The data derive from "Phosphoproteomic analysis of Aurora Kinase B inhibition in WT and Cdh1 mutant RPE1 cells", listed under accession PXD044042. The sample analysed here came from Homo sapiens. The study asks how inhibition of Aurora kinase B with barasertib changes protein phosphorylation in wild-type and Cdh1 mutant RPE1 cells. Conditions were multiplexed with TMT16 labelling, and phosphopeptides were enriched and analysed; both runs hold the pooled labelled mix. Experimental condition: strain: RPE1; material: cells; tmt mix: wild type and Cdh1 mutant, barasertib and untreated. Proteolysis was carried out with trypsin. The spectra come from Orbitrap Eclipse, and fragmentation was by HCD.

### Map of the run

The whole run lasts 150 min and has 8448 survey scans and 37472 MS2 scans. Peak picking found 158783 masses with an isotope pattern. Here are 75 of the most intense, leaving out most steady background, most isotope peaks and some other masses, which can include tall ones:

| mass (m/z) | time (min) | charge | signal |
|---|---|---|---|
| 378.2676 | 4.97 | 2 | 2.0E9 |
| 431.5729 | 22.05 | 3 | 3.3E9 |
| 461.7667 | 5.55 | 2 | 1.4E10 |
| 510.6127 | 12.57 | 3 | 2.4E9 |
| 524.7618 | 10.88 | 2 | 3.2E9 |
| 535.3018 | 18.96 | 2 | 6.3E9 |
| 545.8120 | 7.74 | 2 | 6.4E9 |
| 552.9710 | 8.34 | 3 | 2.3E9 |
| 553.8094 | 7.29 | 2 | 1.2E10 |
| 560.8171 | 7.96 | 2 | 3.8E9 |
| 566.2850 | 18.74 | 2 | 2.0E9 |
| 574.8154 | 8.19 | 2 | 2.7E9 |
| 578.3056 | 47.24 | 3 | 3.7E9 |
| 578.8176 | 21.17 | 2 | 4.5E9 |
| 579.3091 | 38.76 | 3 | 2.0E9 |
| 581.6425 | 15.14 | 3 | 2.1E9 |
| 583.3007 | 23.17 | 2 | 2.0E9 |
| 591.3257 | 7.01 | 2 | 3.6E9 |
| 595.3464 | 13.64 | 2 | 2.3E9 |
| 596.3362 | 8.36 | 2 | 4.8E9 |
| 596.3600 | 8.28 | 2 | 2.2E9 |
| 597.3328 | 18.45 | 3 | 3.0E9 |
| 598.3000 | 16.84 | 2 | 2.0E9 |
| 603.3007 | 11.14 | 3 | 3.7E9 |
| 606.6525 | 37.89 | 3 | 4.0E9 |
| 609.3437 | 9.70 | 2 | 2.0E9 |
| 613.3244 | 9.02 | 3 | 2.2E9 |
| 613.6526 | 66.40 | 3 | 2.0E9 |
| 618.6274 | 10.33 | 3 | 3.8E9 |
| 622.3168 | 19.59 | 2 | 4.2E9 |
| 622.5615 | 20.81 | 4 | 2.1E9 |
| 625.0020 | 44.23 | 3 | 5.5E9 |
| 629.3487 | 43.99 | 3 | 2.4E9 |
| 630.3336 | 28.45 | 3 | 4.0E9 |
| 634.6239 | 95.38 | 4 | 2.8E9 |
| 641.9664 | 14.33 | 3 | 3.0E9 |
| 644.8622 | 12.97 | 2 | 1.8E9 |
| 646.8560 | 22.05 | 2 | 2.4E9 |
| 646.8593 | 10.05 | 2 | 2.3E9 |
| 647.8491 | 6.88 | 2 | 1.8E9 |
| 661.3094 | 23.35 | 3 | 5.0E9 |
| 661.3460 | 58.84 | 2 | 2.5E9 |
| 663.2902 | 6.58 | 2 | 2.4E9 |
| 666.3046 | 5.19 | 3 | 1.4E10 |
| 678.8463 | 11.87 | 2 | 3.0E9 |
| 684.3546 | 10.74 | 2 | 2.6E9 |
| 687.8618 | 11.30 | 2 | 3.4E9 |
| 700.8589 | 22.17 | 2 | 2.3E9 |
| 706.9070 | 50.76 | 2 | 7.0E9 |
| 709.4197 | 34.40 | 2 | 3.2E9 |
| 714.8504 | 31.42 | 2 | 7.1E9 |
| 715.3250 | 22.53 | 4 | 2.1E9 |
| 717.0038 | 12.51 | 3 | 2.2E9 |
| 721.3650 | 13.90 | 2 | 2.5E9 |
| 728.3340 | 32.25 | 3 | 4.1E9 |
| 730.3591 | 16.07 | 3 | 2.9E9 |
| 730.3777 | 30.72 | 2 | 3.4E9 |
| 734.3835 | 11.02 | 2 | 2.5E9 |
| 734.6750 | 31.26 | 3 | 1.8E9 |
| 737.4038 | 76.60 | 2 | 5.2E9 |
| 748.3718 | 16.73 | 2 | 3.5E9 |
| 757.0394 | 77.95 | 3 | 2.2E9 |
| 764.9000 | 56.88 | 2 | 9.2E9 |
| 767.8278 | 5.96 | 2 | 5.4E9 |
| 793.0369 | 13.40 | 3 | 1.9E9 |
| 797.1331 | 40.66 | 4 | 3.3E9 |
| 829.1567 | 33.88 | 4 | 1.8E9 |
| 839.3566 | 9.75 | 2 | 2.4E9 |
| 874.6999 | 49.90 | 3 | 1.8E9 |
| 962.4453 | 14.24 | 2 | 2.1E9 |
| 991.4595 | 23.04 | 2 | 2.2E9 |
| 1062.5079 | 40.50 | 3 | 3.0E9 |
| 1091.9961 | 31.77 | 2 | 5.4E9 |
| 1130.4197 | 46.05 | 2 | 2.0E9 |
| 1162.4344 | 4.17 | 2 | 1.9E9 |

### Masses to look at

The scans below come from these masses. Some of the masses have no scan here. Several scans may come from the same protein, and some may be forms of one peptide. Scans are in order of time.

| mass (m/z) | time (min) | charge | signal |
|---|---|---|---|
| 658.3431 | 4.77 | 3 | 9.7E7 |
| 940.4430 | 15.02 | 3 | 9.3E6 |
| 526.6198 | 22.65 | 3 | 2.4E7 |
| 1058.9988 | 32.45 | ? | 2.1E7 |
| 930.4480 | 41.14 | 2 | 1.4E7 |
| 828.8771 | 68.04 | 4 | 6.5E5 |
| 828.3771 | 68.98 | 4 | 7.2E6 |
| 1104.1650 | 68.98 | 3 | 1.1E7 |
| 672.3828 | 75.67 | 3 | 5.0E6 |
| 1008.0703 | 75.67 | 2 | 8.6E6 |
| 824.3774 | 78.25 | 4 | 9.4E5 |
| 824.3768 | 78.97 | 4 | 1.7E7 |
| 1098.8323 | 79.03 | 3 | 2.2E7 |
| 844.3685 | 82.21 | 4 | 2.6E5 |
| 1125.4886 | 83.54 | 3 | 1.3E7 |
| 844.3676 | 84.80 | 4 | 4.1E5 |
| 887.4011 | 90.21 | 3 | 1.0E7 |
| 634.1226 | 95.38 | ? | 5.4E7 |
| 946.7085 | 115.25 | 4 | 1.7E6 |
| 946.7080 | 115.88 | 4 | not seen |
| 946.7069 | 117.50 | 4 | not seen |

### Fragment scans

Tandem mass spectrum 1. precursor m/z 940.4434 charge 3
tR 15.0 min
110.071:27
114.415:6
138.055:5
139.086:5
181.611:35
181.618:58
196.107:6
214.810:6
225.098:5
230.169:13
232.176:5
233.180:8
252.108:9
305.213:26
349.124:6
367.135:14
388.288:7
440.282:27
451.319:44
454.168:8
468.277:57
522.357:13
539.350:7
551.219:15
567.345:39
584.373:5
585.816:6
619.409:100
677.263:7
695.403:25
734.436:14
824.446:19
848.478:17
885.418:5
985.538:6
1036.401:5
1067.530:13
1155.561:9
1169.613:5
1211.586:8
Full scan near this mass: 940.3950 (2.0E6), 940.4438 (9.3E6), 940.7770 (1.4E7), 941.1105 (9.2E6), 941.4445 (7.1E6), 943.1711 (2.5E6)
Candidate sequences:
1. [+304.2071]-YVQEQDSGQSGS[+79.9663]PSHNDPAK[+304.2071] | 0.65
2. [+304.2071]-YVQEQDSGQS[+79.9663]GSPSHNDPAK[+304.2071] | 0.25
The doubt is over which residue is modified.
Peak assignments (top candidate): y3 at 619.409; b1 at 468.277; y1 at 451.319; b2 at 567.345; a1 at 440.282; H immonium at 110.071; whole tag at 305.213; b3 at 695.403; b4 at 824.446; y5 at 848.478; internal PSHND at 551.219; y4 at 734.436; internal HND at 367.135; y2 at 522.357; b6 at 1067.530; internal HN at 252.108; internal SHND at 454.168; b8 at 1211.586; a2 at 539.350; y6 at 985.538; y15-H3PO4++ at 885.418; y8 at 1169.613; internal SH at 225.098

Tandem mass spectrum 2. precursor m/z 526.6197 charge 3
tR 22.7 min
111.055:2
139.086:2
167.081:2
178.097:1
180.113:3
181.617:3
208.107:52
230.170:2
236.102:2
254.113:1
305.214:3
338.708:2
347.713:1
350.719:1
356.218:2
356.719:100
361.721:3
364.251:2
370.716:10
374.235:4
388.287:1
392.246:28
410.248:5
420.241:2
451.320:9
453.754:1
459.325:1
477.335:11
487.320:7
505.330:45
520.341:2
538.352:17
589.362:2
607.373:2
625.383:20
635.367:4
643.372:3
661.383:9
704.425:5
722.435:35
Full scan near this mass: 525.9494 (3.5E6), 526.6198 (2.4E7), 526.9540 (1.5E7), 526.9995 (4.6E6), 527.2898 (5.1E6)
Candidate sequences:
1. [+304.2071]-SLSS[+79.9663]PPSSK[+304.2071] | 0.90
2. [+304.2071]-SLS[+79.9663]SPPSSK[+304.2071] | 0.05
The doubt is over which residue is modified.
Peak assignments (top candidate): b2 at 505.330; y4 at 722.435; b1 at 392.246; y3 at 625.383; y2 at 538.352; a2 at 477.335; y1 at 451.320; b4-H3PO4 at 661.383; b2-H2O at 487.320; y4-H2O at 704.425; y5++ at 410.248; y4++ at 361.721; whole tag at 305.214; y3-H2O at 607.373; a1 at 364.251; y2-H2O at 520.341

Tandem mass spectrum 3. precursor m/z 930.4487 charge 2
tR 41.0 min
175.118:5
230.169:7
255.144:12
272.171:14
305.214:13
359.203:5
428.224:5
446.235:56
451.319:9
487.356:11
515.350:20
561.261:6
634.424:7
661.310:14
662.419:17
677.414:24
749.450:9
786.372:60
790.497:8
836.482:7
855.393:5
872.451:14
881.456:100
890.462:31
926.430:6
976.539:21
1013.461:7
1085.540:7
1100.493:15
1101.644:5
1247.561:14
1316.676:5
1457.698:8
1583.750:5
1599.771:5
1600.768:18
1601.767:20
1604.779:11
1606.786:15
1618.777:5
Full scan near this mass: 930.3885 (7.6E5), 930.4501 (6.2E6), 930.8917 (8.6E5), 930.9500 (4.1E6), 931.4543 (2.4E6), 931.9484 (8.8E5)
Candidate sequences:
1. [+304.2071]-PLFSSAS[+79.9663]PQDSSPR | 0.99
Peak assignments: precursor-H3PO4++ at 881.456; y7 at 786.372; y4 at 446.235; b7-H3PO4 at 976.539; b2 at 515.350; b3 at 662.419; y11-H3PO4 at 1100.493; y12-H3PO4 at 1247.561; y2 at 272.171; whole tag at 305.214; y2-NH3 at 255.144; a2 at 487.356; b4 at 749.450; b5 at 836.482; y10-H3PO4 at 1013.461; a3 at 634.424; y9-H3PO4 at 926.430; y5 at 561.261; b10-H3PO4 at 1316.676; y3 at 359.203; y1 at 175.118; y8-H3PO4 at 855.393; y4-H2O at 428.224

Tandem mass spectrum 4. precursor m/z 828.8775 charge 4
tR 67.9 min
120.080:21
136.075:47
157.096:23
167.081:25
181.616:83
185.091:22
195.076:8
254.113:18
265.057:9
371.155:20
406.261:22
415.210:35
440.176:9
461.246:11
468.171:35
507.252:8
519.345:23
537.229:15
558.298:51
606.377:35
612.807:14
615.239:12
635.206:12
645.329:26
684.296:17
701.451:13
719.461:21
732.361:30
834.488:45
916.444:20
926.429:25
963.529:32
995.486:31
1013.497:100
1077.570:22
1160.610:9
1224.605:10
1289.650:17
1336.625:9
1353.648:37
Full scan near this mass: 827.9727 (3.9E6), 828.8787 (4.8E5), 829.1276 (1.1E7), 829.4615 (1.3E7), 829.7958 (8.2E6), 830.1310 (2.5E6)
Candidate sequences:
1. [+304.2071]-TISIDENM[+15.9949]EPS[+79.9663]PTGDFYPSPSSPAAGSR picked at isotope +2 | 0.85
2. [+304.2071]-TISIDENM[+15.9949]EPSPT[+79.9663]GDFYPSPSSPAAGSR picked at isotope +2 | 0.10
The doubt is over which residue is modified.
Peak assignments (top candidate): y11 at 1013.497; y6 at 558.298; Y immonium at 136.075; b5 at 834.488; b9 at 1353.648; y9++ at 415.210; b3 at 606.377; b6 at 963.529; y11-H2O at 995.486; y8 at 732.361; y7 at 645.329; internal PS-H2O at 167.081; internal PS-CO at 157.096; b2 at 519.345; internal PS at 185.091; b7 at 1077.570; b1 at 406.261; F immonium at 120.080; b4 at 719.461; y10 at 916.444; internal PTGD at 371.155; b9-CH4SO at 1289.650; b4-H2O at 701.451; internal PS[+79.9663]PTGD at 635.206; y5 at 461.246; b8 at 1224.605; internal PS[+79.9663] at 265.057; b9-NH3 at 1336.625; b8-CH4SO at 1160.610; y11++ at 507.252

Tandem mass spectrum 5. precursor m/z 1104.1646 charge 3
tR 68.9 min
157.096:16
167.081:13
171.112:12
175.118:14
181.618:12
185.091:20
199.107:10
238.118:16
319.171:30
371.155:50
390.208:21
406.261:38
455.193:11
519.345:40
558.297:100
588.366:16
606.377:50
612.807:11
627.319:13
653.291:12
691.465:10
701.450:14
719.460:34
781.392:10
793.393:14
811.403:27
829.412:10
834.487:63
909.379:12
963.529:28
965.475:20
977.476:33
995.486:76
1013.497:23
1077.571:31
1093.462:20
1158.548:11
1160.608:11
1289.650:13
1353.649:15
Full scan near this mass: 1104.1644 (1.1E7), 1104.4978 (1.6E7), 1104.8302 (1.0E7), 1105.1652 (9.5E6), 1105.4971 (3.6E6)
Candidate sequences:
1. [+304.2071]-TISIDENM[+15.9949]EPSPTGDFYPSPSS[+79.9663]PAAGSR | 0.98
Peak assignments: y6 at 558.297; y11-H3PO4 at 995.486; b5 at 834.487; b3 at 606.377; internal PTGD at 371.155; b2 at 519.345; b1 at 406.261; b4 at 719.460; b7 at 1077.571; y3 at 319.171; b6 at 963.529; y9-H3PO4 at 811.403; y4 at 390.208; y11 at 1093.462; internal PS at 185.091; internal PS-CO at 157.096; b3-H2O at 588.366; b9 at 1353.649; b4-H2O at 701.450; y1 at 175.118; internal PS-H2O at 167.081; b9-CH4SO at 1289.650; y7-H3PO4 at 627.319; internal PT-CO at 171.112; y9 at 909.379; y12-H3PO4 at 1158.548; b8-CH4SO at 1160.608; y9++ at 455.193; internal PT at 199.107; a4 at 691.465

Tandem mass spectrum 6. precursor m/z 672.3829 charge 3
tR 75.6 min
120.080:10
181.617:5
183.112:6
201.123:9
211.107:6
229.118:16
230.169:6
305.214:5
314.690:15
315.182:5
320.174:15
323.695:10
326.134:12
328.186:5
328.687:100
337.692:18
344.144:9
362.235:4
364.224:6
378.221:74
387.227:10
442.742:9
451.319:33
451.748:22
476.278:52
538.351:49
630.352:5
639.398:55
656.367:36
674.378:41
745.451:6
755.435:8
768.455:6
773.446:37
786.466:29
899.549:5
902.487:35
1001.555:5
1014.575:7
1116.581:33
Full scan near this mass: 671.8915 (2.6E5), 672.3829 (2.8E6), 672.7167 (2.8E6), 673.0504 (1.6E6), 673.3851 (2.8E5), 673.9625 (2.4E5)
Candidate sequences:
1. [+304.2071]-GNPTVEVDLFTSK[+304.2071] | 0.99
Peak assignments: y3 at 639.398; b2 at 476.278; y2 at 538.351; b4 at 674.378; b5 at 773.446; b4-H2O at 656.367; b6 at 902.487; y1 at 451.319; b8 at 1116.581; y4 at 786.466; internal VE at 229.118; internal EVD-H2O at 326.134; F immonium at 120.080; internal EVD at 344.144; internal TV at 201.123; b5-H2O at 755.435; y6 at 1014.575; y4-H2O at 768.455; a5 at 745.451; internal TV-H2O at 183.112; internal VE-H2O at 211.107; whole tag at 305.214; internal VEV at 328.186; b7 at 1001.555; y5 at 899.549; b1 at 362.235

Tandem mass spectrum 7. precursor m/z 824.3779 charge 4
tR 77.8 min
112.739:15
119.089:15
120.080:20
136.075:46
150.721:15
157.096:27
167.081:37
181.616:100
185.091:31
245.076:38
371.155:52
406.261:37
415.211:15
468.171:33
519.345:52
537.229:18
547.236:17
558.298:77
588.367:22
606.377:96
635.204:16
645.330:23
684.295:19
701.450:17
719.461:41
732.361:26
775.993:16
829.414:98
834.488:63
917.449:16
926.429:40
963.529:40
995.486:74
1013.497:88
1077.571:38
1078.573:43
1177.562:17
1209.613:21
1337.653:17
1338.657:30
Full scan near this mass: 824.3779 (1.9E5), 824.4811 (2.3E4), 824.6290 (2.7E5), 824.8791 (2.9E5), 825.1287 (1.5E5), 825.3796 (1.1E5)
Against scan 5, this peptide measures about 15.99 Da lighter. Shared peaks include scan 5's b1, b2, b3, b4, b5, b6, b7 and y6. Moved by the same mass: that scan's b9 to 1337.653.
Candidate sequences:
1. [+304.2071]-TISIDENMEPSPTGDFYPS[+79.9663]PSSPAAGSR | 0.60
2. [+304.2071]-TISIDENMEPS[+79.9663]PTGDFYPSPSSPAAGSR | 0.25
The doubt is over which residue is modified.
Peak assignments (top candidate): y9 at 829.414; b3 at 606.377; y6 at 558.298; y11-H3PO4 at 995.486; b5 at 834.488; internal PTGD at 371.155; b2 at 519.345; Y immonium at 136.075; b7 13C at 1078.573; b4 at 719.461; b6 at 963.529; b7 at 1077.571; internal DE at 245.076; internal PS-H2O at 167.081; b1 at 406.261; internal PS at 185.091; internal PS-CO at 157.096; y8 at 732.361; y7 at 645.330; b3-H2O at 588.367; F immonium at 120.080; b4-H2O at 701.450; b9 at 1337.653; y11++ at 547.236; y9++ at 415.211

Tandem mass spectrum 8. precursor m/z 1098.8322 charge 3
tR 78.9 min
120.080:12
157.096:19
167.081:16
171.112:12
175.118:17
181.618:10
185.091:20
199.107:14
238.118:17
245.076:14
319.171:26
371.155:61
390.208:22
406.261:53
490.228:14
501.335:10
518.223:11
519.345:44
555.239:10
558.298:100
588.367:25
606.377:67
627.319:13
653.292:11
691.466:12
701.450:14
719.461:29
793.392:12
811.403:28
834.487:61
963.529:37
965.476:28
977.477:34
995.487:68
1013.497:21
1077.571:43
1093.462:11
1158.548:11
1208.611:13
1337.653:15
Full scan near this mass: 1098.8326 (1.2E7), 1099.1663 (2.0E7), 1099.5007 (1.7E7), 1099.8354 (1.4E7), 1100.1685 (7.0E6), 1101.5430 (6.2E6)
Compared with scan 5, the neutral mass is about 16.00 Da lighter. The peaks in common include that scan's b5, b6, b7, y1, y3, y4, y6 and y11. Shifted by that mass: that scan's b9 to 1337.653.
Candidate sequences:
1. [+304.2071]-TISIDENMEPSPTGDFYPSPSS[+79.9663]PAAGSR | 0.95
Peak assignments: y6 at 558.298; y11-H3PO4 at 995.487; b3 at 606.377; b5 at 834.487; internal PTGD at 371.155; b1 at 406.261; b2 at 519.345; b7 at 1077.571; b6 at 963.529; b4 at 719.461; y9-H3PO4 at 811.403; y3 at 319.171; b3-H2O at 588.367; y4 at 390.208; internal PS at 185.091; internal PS-CO at 157.096; y1 at 175.118; internal PS-H2O at 167.081; b9 at 1337.653; internal DE at 245.076; internal PT at 199.107; b4-H2O at 701.450; b8 at 1208.611; y7-H3PO4 at 627.319; F immonium at 120.080; internal PT-CO at 171.112; a4 at 691.466; internal PTGDF at 518.223; y11 at 1093.462; y12-H3PO4 at 1158.548; internal PSPTGD at 555.239; b2-H2O at 501.335

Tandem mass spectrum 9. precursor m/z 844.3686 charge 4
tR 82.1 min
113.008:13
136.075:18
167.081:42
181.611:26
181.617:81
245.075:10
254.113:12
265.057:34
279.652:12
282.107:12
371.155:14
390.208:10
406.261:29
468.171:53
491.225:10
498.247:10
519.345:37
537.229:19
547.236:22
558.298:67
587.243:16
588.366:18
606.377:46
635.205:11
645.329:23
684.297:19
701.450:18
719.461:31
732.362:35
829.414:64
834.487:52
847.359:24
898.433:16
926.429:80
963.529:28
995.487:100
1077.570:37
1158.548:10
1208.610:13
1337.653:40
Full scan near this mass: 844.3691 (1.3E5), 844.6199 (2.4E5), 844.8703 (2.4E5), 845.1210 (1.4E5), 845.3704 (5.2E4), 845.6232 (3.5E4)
Against scan 8, this peptide measures about 79.97 Da heavier. Shared peaks include scan 8's b4, b5, b6, b7, b8, b9, y4 and y6.
Candidate sequences:
1. [+304.2071]-TISIDENMEPS[+79.9663]PTGDFYPS[+79.9663]PSSPAAGSR | 0.85
2. [+304.2071]-TISIDENMEPSPT[+79.9663]GDFYPS[+79.9663]PSSPAAGSR | 0.10
The doubt is over which residue is modified.
Peak assignments (top candidate): y11-H3PO4 at 995.487; y6 at 558.298; y9 at 829.414; b5 at 834.487; b3 at 606.377; b9 at 1337.653; b7 at 1077.570; b2 at 519.345; y8 at 732.362; internal PS[+79.9663] at 265.057; b4 at 719.461; b1 at 406.261; b6 at 963.529; y7 at 645.329; y11++ at 547.236; b4-H2O at 701.450; Y immonium at 136.075; b3-H2O at 588.366; y10-H3PO4 at 898.433; internal PTGD at 371.155; b8 at 1208.610; y6++ at 279.652; internal PS[+79.9663]PTGD at 635.205; y11-H3PO4++ at 498.247; y12-H3PO4 at 1158.548; internal DE at 245.075; y4 at 390.208

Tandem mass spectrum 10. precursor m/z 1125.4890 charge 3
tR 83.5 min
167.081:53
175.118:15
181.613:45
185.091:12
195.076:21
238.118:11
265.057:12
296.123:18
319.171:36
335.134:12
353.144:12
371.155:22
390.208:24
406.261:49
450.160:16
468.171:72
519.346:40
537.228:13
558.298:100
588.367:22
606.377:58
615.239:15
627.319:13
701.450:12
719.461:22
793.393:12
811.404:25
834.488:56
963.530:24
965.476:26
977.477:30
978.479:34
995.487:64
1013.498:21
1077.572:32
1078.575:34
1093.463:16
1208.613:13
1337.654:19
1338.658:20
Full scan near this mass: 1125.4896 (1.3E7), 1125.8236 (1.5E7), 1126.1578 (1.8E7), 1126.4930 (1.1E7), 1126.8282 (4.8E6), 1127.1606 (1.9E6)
Same neutral mass as scan 9, in a different charge state. A modification may sit on another residue here, which would move the fragments between the two sites. Shared peaks include that scan's b4, b5, b6, b7, b8, b9, y4 and y6.
Candidate sequences:
1. [+304.2071]-TISIDENMEPS[+79.9663]PTGDFYPSPSS[+79.9663]PAAGSR | 0.80
2. [+304.2071]-TISIDENMEPSPT[+79.9663]GDFYPSPSS[+79.9663]PAAGSR | 0.10
3. [+304.2071]-TISIDENMEPSPTGDFY[+79.9663]PSPSS[+79.9663]PAAGSR | 0.05
The doubt is over which residue is modified.
Peak assignments (top candidate): y6 at 558.298; y11-H3PO4 at 995.487; b3 at 606.377; b5 at 834.488; internal PS-H2O at 167.081; b1 at 406.261; b2 at 519.346; y3 at 319.171; b7 13C at 1078.575; b7 at 1077.572; y9-H3PO4 at 811.404; b6 at 963.530; y4 at 390.208; internal PTGD at 371.155; b3-H2O at 588.367; b4 at 719.461; b9 13C at 1338.658; b9 at 1337.654; y11 at 1093.463; y1 at 175.118; b8 at 1208.613; y7-H3PO4 at 627.319; internal PS[+79.9663] at 265.057; b4-H2O at 701.450; internal PS at 185.091

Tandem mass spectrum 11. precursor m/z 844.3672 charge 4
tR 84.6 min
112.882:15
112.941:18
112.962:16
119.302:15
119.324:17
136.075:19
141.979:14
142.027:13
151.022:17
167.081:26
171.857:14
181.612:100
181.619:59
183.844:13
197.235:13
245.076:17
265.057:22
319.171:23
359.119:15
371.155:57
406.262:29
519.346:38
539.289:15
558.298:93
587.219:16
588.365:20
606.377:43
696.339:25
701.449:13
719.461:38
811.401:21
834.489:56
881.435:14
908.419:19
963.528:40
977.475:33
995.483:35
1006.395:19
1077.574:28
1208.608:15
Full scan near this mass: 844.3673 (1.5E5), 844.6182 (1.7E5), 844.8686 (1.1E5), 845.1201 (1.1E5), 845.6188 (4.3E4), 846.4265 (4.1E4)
Candidate sequences:
1. [+304.2071]-TISIDENMEPS[+79.9663]PTGDFYPSPSS[+79.9663]PAAGSR | 0.35
2. [+304.2071]-TISIDENMEPSPTGDFYPS[+79.9663]PSS[+79.9663]PAAGSR | 0.10
3. [+304.2071]-TISIDENMEPS[+79.9663]PTGDFYPSPS[+79.9663]SPAAGSR | 0.10
4. [+304.2071]-TISIDENMEPS[+79.9663]PTGDFYPS[+79.9663]PSSPAAGSR | 0.10
The doubt is over which residue is modified.
Peak assignments (top candidate): y6 at 558.298; internal PTGD at 371.155; b5 at 834.489; b3 at 606.377; b6 at 963.528; b2 at 519.346; b4 at 719.461; y11-H3PO4 at 995.483; b1 at 406.262; b7 at 1077.574; y3 at 319.171; internal PS[+79.9663] at 265.057; y9-H3PO4 at 811.401; b3-H2O at 588.365; Y immonium at 136.075; internal DE at 245.076; internal DEN at 359.119; b8 at 1208.608; b4-H2O at 701.449

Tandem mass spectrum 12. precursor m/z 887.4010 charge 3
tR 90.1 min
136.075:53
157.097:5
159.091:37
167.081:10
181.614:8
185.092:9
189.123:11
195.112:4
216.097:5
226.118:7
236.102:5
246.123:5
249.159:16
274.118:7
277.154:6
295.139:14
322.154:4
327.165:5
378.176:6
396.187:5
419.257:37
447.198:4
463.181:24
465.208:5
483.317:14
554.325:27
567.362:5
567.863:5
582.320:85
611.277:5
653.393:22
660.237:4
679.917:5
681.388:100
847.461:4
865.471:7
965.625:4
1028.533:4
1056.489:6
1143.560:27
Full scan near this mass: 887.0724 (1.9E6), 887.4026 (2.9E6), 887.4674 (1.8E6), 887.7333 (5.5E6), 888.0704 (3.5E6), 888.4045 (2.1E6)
Candidate sequences:
1. [+304.2071]-NYVPSYDPSS[+79.9663]PQTSQSWYLG | 0.50
2. [+304.2071]-NYVPSYDPSSPQTSQS[+79.9663]WYLG | 0.15
3. [+304.2071]-NYVPSYDPSSPQTS[+79.9663]QSWYLG | 0.10
4. [+304.2071]-NYVPSYDPS[+79.9663]SPQTSQSWYLG | 0.10
The doubt is over which residue is modified.
Peak assignments (top candidate): b3 at 681.388; b2 at 582.320; Y immonium at 136.075; b1 at 419.257; W immonium at 159.091; b7 at 1143.560; a2 at 554.325; internal PSYD at 463.181; a3 at 653.393; internal YL-CO at 249.159; y2 at 189.123; internal PS-H2O at 167.081; internal PS at 185.092; internal PQ at 226.118; b5 at 865.471; internal SW at 274.118; internal YL at 277.154; internal PQT at 327.165; internal SW-CO at 246.123; internal SQ at 216.097; internal PS-CO at 157.097; b6 at 1028.533; b5-H2O at 847.461

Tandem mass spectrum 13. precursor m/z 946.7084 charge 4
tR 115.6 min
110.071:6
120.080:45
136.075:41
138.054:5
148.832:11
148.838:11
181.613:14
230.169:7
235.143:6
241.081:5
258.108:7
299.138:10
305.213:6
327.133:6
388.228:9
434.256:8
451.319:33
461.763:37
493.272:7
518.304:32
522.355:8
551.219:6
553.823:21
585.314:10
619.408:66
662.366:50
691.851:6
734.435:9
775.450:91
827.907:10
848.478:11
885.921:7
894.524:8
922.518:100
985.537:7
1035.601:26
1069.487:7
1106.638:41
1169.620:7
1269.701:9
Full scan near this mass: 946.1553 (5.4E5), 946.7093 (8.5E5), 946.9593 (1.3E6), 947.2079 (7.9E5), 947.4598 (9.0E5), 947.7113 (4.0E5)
Candidate sequences:
1. [+304.2071]-ELDLFLAYYVQEQDSGQSGS[+79.9663]PSHNDPAK[+304.2071] | 0.60
2. [+304.2071]-ELDLFLAYYVQEQDSGQS[+79.9663]GSPSHNDPAK[+304.2071] | 0.30
The doubt is over which residue is modified.
Peak assignments (top candidate): b5 at 922.518; b4 at 775.450; y3 at 619.408; b3 at 662.366; F immonium at 120.080; b7 at 1106.638; Y immonium at 136.075; y1 at 451.319; b6 at 1035.601; y5 at 848.478; y14-H3PO4++ at 827.907; internal YY-CO at 299.138; y8++ at 585.314; y4 at 734.435; b8 at 1269.701; a5 at 894.524; b1 at 434.256; y2 at 522.355; y8 at 1169.620; internal QE at 258.108; y6 at 985.537; y6++ at 493.272; internal YY at 327.133; whole tag at 305.213; H immonium at 110.071; y11-H3PO4++ at 691.851; internal PSHND at 551.219

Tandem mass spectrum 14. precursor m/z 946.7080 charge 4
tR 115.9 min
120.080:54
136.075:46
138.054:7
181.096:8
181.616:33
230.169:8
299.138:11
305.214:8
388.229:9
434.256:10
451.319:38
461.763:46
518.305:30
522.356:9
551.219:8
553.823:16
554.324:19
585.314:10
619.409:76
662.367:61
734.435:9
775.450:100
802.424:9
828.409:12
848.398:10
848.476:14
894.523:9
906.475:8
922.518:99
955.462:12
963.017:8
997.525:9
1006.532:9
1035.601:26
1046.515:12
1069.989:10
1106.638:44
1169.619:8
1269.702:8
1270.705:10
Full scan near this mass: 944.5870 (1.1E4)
Candidate sequences:
1. [+304.2071]-ELDLFLAYYVQEQDSGQSGS[+79.9663]PSHNDPAK[+304.2071] | 0.45
2. [+304.2071]-ELDLFLAYYVQEQDS[+79.9663]GQSGSPSHNDPAK[+304.2071] | 0.20
3. [+304.2071]-ELDLFLAYYVQEQDSGQS[+79.9663]GSPSHNDPAK[+304.2071] | 0.20
4. [+304.2071]-ELDLFLAYY[+79.9663]VQEQDSGQSGSPSHNDPAK[+304.2071] | 0.05
The doubt is over which residue is modified.
Peak assignments (top candidate): b4 at 775.450; b5 at 922.518; y3 at 619.409; b3 at 662.367; F immonium at 120.080; Y immonium at 136.075; b7 at 1106.638; y1 at 451.319; b6 at 1035.601; y5 at 848.476; b8 13C at 1270.705; b1 at 434.256; y8++ at 585.314; a5 at 894.523; y4 at 734.435; y2 at 522.356; b8 at 1269.702; internal PSHND at 551.219; whole tag at 305.214; y8 at 1169.619

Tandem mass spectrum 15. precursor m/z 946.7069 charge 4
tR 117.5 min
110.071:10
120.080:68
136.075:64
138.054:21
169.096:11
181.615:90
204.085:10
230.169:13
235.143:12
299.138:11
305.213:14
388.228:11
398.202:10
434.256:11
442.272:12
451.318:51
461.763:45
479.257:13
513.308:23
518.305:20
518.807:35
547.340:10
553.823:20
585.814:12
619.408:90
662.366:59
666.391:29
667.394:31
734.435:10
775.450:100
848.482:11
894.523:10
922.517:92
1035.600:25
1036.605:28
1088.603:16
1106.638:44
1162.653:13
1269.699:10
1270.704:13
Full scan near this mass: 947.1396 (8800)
Candidate sequences:
1. [+304.2071]-ELDLFLAYYVQEQDSGQSGS[+79.9663]PSHNDPAK[+304.2071] | 0.35
2. [+304.2071]-ELDLFLAYYVQEQDSGQSGSPS[+79.9663]HNDPAK[+304.2071] | 0.15
3. [+304.2071]-ELDLFLAYYVQEQDS[+79.9663]GQSGSPSHNDPAK[+304.2071] | 0.15
4. [+304.2071]-ELDLFLAYYVQEQDSGQS[+79.9663]GSPSHNDPAK[+304.2071] | 0.15
The doubt is over which residue is modified.
Peak assignments (top candidate): b4 at 775.450; b5 at 922.517; y3 at 619.408; F immonium at 120.080; Y immonium at 136.075; b3 at 662.366; y1 at 451.318; b7 at 1106.638; b6 13C at 1036.605; b6 at 1035.600; whole tag at 305.213; b8 13C at 1270.704; b1 at 434.256; y5 at 848.482; internal PA at 169.096; a5 at 894.523; H immonium at 110.071; b8 at 1269.699; y4 at 734.435; b2 at 547.340

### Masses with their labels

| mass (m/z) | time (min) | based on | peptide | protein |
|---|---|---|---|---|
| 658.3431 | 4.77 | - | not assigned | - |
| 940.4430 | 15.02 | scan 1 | [+304.2071]-YVQEQDSGQSGS[+79.9663]PSHNDPAK[+304.2071] (site uncertain) | NFIB |
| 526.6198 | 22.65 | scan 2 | [+304.2071]-SLSS[+79.9663]PPSSK[+304.2071] (site uncertain) | NFIB |
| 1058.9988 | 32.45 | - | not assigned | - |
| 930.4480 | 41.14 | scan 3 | [+304.2071]-PLFSSAS[+79.9663]PQDSSPR | NFIB |
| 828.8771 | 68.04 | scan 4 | [+304.2071]-TISIDENM[+15.9949]EPS[+79.9663]PTGDFYPSPSSPAAGSR picked at isotope +2 (site uncertain) | NFIB |
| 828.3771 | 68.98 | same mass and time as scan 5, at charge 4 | [+304.2071]-TISIDENM[+15.9949]EPSPTGDFYPSPSS[+79.9663]PAAGSR | NFIB |
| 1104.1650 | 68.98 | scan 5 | [+304.2071]-TISIDENM[+15.9949]EPSPTGDFYPSPSS[+79.9663]PAAGSR | NFIB |
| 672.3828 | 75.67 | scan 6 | [+304.2071]-GNPTVEVDLFTSK[+304.2071] | ENO1 |
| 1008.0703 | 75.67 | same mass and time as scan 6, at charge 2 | [+304.2071]-GNPTVEVDLFTSK[+304.2071] | ENO1 |
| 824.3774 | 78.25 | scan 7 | [+304.2071]-TISIDENMEPSPTGDFYPS[+79.9663]PSSPAAGSR (site uncertain) | NFIB |
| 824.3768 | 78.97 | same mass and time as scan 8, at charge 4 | [+304.2071]-TISIDENMEPSPTGDFYPSPSS[+79.9663]PAAGSR | NFIB |
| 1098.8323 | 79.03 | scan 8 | [+304.2071]-TISIDENMEPSPTGDFYPSPSS[+79.9663]PAAGSR | NFIB |
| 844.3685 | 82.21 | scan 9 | [+304.2071]-TISIDENMEPS[+79.9663]PTGDFYPS[+79.9663]PSSPAAGSR (site uncertain) | NFIB |
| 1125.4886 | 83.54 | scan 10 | [+304.2071]-TISIDENMEPS[+79.9663]PTGDFYPSPSS[+79.9663]PAAGSR (site uncertain) | NFIB |
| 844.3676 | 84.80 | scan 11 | [+304.2071]-TISIDENMEPS[+79.9663]PTGDFYPSPSS[+79.9663]PAAGSR (only a guess) | NFIB, if the peptide is right |
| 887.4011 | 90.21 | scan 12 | [+304.2071]-NYVPSYDPSS[+79.9663]PQTSQSWYLG (only a guess) | NFIB, if the peptide is right |
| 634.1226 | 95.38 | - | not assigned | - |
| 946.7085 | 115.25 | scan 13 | [+304.2071]-ELDLFLAYYVQEQDSGQSGS[+79.9663]PSHNDPAK[+304.2071] (site uncertain) | NFIB |
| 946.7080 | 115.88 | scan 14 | [+304.2071]-ELDLFLAYYVQEQDSGQSGS[+79.9663]PSHNDPAK[+304.2071] (site uncertain) | NFIB |
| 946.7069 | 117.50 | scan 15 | [+304.2071]-ELDLFLAYYVQEQDSGQSGS[+79.9663]PSHNDPAK[+304.2071] (only a guess) | NFIB, if the peptide is right |

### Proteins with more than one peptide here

- Scans 1, 2, 3, 4, 5, 7, 8, 9, 10, 13 and 14: 5 peptides of Nuclear factor 1 B-type (NFIB, O00712). These scans cover residues 175-202, 262-270, 274-301 and 322-335 of its 420 residues. Scans 11, 12 and 15 may belong here too.